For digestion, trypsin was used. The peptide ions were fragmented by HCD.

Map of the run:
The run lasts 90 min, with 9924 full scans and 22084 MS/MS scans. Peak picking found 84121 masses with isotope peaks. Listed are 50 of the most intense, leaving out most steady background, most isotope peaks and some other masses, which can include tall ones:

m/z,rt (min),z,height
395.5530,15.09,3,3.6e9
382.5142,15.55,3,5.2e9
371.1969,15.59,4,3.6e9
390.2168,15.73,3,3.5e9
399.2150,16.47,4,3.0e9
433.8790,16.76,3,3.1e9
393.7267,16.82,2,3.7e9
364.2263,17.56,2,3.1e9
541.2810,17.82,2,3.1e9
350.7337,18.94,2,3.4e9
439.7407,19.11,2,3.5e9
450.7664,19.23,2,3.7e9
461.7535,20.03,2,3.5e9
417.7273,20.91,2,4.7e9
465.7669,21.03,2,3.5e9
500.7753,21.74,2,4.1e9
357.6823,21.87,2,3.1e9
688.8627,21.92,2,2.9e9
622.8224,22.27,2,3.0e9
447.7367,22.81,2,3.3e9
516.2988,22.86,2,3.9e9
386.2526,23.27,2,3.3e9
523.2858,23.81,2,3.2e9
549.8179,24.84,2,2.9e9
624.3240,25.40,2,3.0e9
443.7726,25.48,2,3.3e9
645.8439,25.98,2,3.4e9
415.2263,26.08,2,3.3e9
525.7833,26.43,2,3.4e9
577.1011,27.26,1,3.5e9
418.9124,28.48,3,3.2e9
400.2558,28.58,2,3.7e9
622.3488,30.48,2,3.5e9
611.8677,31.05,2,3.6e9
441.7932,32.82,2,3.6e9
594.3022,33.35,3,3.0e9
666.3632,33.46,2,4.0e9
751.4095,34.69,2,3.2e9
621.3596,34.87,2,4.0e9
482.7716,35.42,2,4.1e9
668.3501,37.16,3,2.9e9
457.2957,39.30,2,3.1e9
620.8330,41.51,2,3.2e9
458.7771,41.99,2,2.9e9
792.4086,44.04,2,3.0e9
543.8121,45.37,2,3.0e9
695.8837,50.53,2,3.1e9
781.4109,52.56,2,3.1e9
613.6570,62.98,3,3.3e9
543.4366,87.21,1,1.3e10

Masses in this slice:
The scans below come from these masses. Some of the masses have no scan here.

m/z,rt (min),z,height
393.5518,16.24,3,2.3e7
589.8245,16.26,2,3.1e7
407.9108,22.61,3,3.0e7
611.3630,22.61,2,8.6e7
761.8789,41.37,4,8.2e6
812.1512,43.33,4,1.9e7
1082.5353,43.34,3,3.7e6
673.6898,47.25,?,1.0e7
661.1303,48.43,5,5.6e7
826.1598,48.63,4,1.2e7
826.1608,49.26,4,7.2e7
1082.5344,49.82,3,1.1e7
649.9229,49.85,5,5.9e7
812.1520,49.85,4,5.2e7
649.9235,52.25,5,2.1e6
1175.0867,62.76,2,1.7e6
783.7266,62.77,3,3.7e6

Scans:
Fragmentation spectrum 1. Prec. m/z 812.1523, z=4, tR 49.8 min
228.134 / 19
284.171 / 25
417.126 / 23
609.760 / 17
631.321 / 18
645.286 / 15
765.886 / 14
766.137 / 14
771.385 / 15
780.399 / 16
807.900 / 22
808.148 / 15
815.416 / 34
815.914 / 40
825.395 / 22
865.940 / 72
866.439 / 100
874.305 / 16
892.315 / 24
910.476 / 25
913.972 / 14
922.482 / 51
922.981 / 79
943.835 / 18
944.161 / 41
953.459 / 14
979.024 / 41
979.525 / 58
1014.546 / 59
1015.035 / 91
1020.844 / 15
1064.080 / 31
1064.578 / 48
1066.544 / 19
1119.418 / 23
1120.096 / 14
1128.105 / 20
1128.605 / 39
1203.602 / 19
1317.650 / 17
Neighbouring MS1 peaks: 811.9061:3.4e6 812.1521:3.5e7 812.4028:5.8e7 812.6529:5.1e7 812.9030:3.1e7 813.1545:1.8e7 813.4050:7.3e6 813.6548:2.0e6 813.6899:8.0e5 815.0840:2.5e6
Possible sequences:
1) DAN(deam)DTGSTEVQVALLTAQINHLQGHFAEHK 0.90
Marked peaks: 866.439 y15(2+)+i, 922.981 y16(2+)+i, 865.940 y15(2+), 1014.546 y18(2+), 979.525 y17(2+)+i, 922.482 y16(2+), 1064.578 y19(2+)+i, 979.024 y17(2+), 815.914 y14(2+)+i, 1128.605 y20(2+)+i, 815.416 y14(2+), 1064.080 y19(2+), 284.171 y2, 892.315 b9, 417.126 b4, 825.395 y7, 807.900 parent-NH3(4+), 1128.105 y20(2+), 1203.602 y10, 228.134 internal VQ, 1066.544 y9, 631.321 y5, 943.835 y26(3+), 1317.650 y11, 874.305 b9-H2O, 808.148 parent-NH3(4+)+i, 771.385 y13-NH3(2+), 913.972 y16-NH3(2+), 953.459 y8

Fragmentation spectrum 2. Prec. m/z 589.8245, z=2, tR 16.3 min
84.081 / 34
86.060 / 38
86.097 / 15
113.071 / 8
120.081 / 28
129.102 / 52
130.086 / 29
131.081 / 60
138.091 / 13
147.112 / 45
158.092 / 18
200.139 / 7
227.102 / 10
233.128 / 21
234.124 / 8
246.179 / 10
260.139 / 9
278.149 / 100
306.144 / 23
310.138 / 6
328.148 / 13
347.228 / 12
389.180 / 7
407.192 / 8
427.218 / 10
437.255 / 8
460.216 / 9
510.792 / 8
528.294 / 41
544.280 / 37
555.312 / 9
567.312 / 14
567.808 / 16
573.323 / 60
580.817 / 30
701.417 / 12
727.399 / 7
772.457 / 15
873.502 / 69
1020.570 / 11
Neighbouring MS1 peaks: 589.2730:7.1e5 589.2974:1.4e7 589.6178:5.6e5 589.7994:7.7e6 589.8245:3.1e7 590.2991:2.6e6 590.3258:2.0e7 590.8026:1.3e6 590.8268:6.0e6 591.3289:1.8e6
Possible sequences:
1) (cam)-TFTAKPETVK 0.85
Marked peaks: 278.149 a2, 873.502 y8, 131.081 a1, 573.323 y5, 129.102 y1-H2O, 147.112 y1, 84.081 imm K-NH3, 580.817 parent-H2O(2+), 130.086 y1-NH3, 120.081 imm F, 306.144 b2, 772.457 y7, 328.148 internal PET, 347.228 y3, 701.417 y6, 1020.570 y9, 427.218 internal PETV, 246.179 y2, 227.102 internal PE, 555.312 y5-H2O, 460.216 b4-H2O, 510.792 y9(2+), 407.192 b3, 437.255 y8(2+), 389.180 b3-H2O, 200.139 internal AK, 310.138 internal PET-H2O

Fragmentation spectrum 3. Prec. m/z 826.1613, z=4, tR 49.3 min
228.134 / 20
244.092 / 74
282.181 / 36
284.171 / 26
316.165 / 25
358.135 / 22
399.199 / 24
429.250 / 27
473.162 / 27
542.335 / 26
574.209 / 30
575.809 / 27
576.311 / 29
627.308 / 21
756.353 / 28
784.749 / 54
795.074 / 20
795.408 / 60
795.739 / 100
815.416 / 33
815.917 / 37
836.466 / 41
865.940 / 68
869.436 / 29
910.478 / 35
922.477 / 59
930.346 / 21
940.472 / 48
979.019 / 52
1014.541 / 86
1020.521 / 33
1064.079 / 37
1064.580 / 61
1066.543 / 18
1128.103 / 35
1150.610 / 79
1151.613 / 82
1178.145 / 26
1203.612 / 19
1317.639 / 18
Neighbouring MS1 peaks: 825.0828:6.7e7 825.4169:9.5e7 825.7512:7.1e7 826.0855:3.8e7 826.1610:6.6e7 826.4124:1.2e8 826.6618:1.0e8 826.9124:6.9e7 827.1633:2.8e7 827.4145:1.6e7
Compared with scan 1, this peptide measures about 56.04 Da heavier. Recurring here: that scan's y11, y14(2+), y15(2+), y16(2+), y17(2+), y18(2+), y19(2+) and y20(2+). Shifted by that mass: scan 1's b4 to 473.162.
Possible sequences:
1) (cam)-DANDTGSTEVQVALLTAQINHLQGHFAEHK 0.55
2) D(cam)ANDTGSTEVQVALLTAQINHLQGHFAEHK 0.15
Marked peaks for the leading candidate: 1014.541 y18(2+), 244.092 b2, 865.940 y15(2+), 1064.580 y19(2+)+i, 922.477 y16(2+), 979.019 y17(2+), 1064.079 y19(2+), 815.917 y14(2+)+i, 1128.103 y20(2+), 815.416 y14(2+), 574.209 b5, 473.162 b4, 284.171 y2, 316.165 y5(2+), 358.135 b3, 930.346 b9-H2O, 228.134 internal VQ, 1203.612 y10, 1066.543 y9, 1317.639 y11

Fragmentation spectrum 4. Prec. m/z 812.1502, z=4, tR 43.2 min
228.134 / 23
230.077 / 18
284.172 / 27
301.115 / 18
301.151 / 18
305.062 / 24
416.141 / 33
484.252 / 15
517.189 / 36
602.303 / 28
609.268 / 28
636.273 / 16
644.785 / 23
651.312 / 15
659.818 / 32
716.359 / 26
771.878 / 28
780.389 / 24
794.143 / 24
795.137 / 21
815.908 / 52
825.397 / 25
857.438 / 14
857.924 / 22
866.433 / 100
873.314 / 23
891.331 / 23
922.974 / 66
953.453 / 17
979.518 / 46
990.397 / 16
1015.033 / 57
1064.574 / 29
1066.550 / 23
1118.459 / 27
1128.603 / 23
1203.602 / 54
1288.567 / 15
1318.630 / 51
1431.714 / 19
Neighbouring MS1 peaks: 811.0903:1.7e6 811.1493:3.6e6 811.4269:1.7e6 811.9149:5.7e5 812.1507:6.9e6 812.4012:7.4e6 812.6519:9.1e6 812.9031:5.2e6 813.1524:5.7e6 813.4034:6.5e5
Same precursor as scan 1, but 7 min earlier. A modification may sit on another residue here, which would move the fragments between the two sites. Recurring here: that scan's y2, y7, y8, y9 and y10.
Possible sequences:
1) DANDTGSTEVQVALLTAQIN(deam)HLQGHFAEHK 0.99
Marked peaks: 866.433 y15(2+), 922.974 y16(2+), 1015.033 y18(2+), 1203.602 y10, 815.908 y14(2+), 1318.630 y11, 979.518 y17(2+), 517.189 b5, 416.141 b4, 659.818 y11(2+), 1064.574 y19(2+), 771.878 y13-NH3(2+), 602.303 y10(2+), 284.172 y2, 1118.459 b11, 716.359 y12(2+), 825.397 y7, 780.389 y13(2+), 891.331 b9, 1128.603 y20(2+), 1066.550 y9, 873.314 b9-H2O, 228.134 internal VQ, 857.924 y15-NH3(2+), 1431.714 y12, 301.115 b3, 301.151 internal TAQ, 230.077 internal ND, 953.453 y8, 990.397 b10, 1288.567 b13, 484.252 y4

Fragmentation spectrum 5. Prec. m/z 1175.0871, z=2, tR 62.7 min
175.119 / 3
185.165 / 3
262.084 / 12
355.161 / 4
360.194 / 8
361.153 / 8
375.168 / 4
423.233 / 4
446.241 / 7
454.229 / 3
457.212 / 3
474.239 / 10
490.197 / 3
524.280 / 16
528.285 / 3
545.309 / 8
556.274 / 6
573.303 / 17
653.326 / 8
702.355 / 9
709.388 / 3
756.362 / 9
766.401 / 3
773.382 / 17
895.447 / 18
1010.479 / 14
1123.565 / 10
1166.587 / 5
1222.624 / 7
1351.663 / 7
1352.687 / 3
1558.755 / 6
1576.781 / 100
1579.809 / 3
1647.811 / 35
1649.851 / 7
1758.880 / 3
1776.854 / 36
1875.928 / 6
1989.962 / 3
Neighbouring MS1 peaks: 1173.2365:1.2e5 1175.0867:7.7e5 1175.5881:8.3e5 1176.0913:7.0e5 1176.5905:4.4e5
Possible sequences:
1) VLM(ox)NVEAPQEVIDELETTFR 0.99
Marked peaks: 1576.781 y13, 1776.854 y15, 1647.811 y14, 895.447 y7, 773.382 b7, 573.303 b5, 524.280 y4, 1010.479 y8, 262.084 internal M(ox)N, 1123.565 y9, 474.239 b4, 756.362 b7-NH3, 702.355 b6, 545.309 a5, 653.326 y5, 360.194 b3, 361.153 internal M(ox)NV, 1222.624 y10, 1351.663 y11, 446.241 a4, 556.274 b5-NH3, 1875.928 y16, 1558.755 y13-H2O, 355.161 internal PQE, 423.233 y3, 375.168 internal LM(ox)N, 1989.962 y17, 175.119 y1, 457.212 b4-NH3, 709.388 b7-CH4SO, 766.401 y6, 490.197 internal M(ox)NVE, 454.229 internal PQEV, 185.165 a2

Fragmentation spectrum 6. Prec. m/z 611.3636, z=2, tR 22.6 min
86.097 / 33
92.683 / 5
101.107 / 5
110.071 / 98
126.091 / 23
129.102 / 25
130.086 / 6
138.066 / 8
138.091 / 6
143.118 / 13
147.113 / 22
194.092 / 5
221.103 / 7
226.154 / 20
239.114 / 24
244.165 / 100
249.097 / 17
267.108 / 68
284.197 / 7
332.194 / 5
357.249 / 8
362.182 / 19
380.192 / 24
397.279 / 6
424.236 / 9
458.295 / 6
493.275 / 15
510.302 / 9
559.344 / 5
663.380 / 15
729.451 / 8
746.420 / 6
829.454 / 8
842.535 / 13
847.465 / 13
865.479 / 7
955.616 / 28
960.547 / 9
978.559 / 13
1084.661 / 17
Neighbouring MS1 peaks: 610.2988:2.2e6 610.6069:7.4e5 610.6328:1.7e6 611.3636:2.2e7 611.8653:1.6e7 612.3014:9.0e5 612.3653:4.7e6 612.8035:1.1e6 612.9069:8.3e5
Possible sequences:
1) HEIIK(ac)TTLPK 0.90
Marked peaks: 244.165 y2, 110.071 imm H, 267.108 b2, 86.097 imm L/I, 955.616 y8, 129.102 y1-H2O, 380.192 b3, 239.114 a2, 126.091 imm K(ac)-NH3, 147.113 y1, 226.154 y2-H2O, 362.182 b3-H2O, 249.097 b2-H2O, 1084.661 y9, 663.380 b5, 493.275 b4, 978.559 b8, 847.465 b7-H2O, 842.535 y7, 143.118 imm K(ac), 960.547 b8-H2O, 424.236 b7-H2O(2+), 729.451 y6, 357.249 y3, 865.479 b7, 284.197 internal IK(ac), 130.086 y1-NH3, 746.420 b6-H2O, 397.279 internal IIK(ac), 458.295 y4, 332.194 b5(2+), 101.107 imm K, 559.344 y5

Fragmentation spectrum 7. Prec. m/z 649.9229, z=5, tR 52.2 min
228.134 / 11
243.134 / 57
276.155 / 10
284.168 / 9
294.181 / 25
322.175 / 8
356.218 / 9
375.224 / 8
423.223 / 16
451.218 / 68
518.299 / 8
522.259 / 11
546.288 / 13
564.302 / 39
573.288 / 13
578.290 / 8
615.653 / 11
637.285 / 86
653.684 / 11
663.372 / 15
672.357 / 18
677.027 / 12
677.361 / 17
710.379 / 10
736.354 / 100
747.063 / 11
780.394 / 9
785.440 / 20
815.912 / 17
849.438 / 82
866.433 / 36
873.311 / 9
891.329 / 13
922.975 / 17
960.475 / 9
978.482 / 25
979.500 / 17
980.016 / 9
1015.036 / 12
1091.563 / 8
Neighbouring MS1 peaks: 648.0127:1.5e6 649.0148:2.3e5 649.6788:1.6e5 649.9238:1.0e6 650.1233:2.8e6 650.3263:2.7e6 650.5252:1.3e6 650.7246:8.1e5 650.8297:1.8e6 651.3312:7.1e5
Possible sequences:
1) DANDTGSTEVQVALLTAQIN(deam)HLQGHFAEHK 0.40
2) DANDTGSTEVQVALLTAQ(deam)INHLQGHFAEHK 0.25
3) DANDTGSTEVQVALLTAQINHLQ(deam)GHFAEHK 0.20
Marked peaks for the leading candidate: 866.433 y15(2+), 815.912 y14(2+), 677.361 y18(3+)+i, 922.975 y16(2+), 891.329 b9, 1015.036 y18(2+), 677.027 y18(3+), 615.653 y16(3+), 780.394 y13(2+), 284.168 y2

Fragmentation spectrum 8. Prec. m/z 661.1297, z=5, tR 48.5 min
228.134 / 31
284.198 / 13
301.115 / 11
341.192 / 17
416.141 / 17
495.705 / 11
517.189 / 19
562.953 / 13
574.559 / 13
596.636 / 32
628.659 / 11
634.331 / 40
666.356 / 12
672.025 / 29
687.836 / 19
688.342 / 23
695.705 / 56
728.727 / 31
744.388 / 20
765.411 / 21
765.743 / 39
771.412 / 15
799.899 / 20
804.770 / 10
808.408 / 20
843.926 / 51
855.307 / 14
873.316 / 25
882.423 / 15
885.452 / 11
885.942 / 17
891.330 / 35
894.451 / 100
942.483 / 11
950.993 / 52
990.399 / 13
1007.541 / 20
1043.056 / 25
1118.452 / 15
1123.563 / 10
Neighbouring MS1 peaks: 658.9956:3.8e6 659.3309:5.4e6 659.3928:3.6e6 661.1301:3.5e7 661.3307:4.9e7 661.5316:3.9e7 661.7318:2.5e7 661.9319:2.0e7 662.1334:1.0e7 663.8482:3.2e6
Against scan 4, this peptide measures about 56.04 Da heavier. Recurring here: that scan's b3, b4, b5, b9, b10 and b11. Moved by the same mass, divided by the ion's charge: scan 4's y11(2+) to 687.836, y13(2+) to 808.408, y14(2+) to 843.926, y15(2+) to 894.451, y16(2+) to 950.993.
Possible sequences:
1) DANDTGSTEVQVALLTAQINHLQGHFAEH(cam)K 0.65
Marked peaks: 894.451 y15(2+), 695.705 y18(3+), 950.993 y16(2+), 843.926 y14(2+), 634.331 y16(3+), 891.330 b9, 596.636 y15(3+), 728.727 y19(3+), 228.134 internal VQ, 672.025 y17(3+), 873.316 b9-H2O, 1043.056 y18(2+), 688.342 y5, 1007.541 y17(2+), 799.899 y13-NH3(2+), 808.408 y13(2+), 517.189 b5, 687.836 y11(2+), 341.192 y2, 416.141 b4, 885.942 y15-NH3(2+), 771.412 y20(3+), 1118.452 b11, 882.423 y7, 284.198 internal VAL, 990.399 b10, 562.953 y14(3+), 885.452 y15-H2O(2+), 942.483 y16-NH3(2+), 301.115 b3, 1123.563 y9

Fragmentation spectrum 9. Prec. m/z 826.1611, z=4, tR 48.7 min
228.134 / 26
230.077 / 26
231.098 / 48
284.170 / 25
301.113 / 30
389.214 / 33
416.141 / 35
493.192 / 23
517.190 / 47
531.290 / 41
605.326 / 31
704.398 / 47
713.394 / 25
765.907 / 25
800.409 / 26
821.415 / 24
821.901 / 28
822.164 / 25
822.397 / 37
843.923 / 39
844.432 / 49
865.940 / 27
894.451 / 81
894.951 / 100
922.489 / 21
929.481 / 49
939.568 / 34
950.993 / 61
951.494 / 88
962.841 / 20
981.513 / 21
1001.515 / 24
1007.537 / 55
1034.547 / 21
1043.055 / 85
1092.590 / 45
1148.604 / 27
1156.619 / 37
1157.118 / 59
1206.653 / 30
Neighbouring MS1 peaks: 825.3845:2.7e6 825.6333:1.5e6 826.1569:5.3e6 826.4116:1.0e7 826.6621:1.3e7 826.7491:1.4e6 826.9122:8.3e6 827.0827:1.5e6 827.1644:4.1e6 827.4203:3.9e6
Possible sequences:
1) DANDTGSTEVQVALLTAQINHLQGH(cam)FAEHK 0.15
2) DANDTGSTEVQVALLTAQINH(cam)LQGHFAEHK 0.15
3) DANDTGSTEVQVALLTAQINHLQGHFAE(cam)HK 0.05
Marked peaks for the leading candidate: 894.951 y15(2+)+i, 951.494 y16(2+)+i, 1043.055 y18(2+), 894.451 y15(2+), 950.993 y16(2+), 1157.118 y20(2+)+i, 1007.537 y17(2+), 517.190 b5, 1092.590 y19(2+), 843.923 y14(2+), 1156.619 y20(2+), 416.141 b4, 301.113 b3, 821.901 parent-NH3(4+), 284.170 y2, 1034.547 y18-NH3(2+), 962.841 y26(3+)

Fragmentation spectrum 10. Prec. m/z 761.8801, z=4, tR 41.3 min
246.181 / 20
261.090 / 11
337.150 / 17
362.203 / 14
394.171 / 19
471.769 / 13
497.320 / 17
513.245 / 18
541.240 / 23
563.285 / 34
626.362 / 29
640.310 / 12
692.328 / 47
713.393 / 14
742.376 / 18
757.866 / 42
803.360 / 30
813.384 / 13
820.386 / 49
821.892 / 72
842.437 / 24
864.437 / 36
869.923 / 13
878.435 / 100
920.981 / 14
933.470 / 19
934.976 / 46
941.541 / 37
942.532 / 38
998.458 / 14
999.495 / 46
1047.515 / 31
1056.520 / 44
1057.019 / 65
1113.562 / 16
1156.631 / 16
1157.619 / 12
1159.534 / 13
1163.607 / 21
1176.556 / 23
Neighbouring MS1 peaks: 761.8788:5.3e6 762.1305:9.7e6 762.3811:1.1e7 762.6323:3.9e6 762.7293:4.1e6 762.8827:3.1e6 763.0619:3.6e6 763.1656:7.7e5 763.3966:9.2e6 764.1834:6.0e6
Possible sequences:
1) (cam)-RAVIESENSAERDQLLENLQEGMEVK 0.40
Marked peaks: 878.435 b15(2+), 821.892 b14(2+), 1057.019 b18(2+)+i, 820.386 y7, 692.328 y6, 999.495 b17(2+), 934.976 b16(2+), 1056.520 b18(2+), 757.866 b13(2+), 563.285 y5, 1047.515 y9, 803.360 y7-NH3, 626.362 b5, 842.437 b7, 1176.556 y10, 246.181 y2, 933.470 y8, 742.376 b19(3+), 497.320 b4, 713.393 b6, 869.923 b15-NH3(2+), 1159.534 y10-NH3, 813.384 b14-NH3(2+), 261.090 internal ME

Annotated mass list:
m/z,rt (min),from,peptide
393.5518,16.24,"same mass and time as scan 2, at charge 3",(cam)-TFTAKPETVK
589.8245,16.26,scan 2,(cam)-TFTAKPETVK
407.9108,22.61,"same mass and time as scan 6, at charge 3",HEIIK(ac)TTLPK
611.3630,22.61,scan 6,HEIIK(ac)TTLPK
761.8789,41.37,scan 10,(cam)-RAVIESENSAERDQLLENLQEGMEVK (only a guess)
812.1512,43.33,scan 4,DANDTGSTEVQVALLTAQIN(deam)HLQGHFAEHK
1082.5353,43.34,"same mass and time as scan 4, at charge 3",DANDTGSTEVQVALLTAQIN(deam)HLQGHFAEHK
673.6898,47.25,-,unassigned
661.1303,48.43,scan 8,DANDTGSTEVQVALLTAQINHLQGHFAEH(cam)K (uncertain)
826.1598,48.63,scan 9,DANDTGSTEVQVALLTAQINHLQGH(cam)FAEHK (only a guess)
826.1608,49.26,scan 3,(cam)-DANDTGSTEVQVALLTAQINHLQGHFAEHK (uncertain)
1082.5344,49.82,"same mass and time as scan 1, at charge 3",DAN(deam)DTGSTEVQVALLTAQINHLQGHFAEHK
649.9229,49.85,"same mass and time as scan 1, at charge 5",DAN(deam)DTGSTEVQVALLTAQINHLQGHFAEHK
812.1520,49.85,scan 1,DAN(deam)DTGSTEVQVALLTAQINHLQGHFAEHK
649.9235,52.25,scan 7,DANDTGSTEVQVALLTAQIN(deam)HLQGHFAEHK (site uncertain)
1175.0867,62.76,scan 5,VLM(ox)NVEAPQEVIDELETTFR
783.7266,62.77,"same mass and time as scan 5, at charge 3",VLM(ox)NVEAPQEVIDELETTFR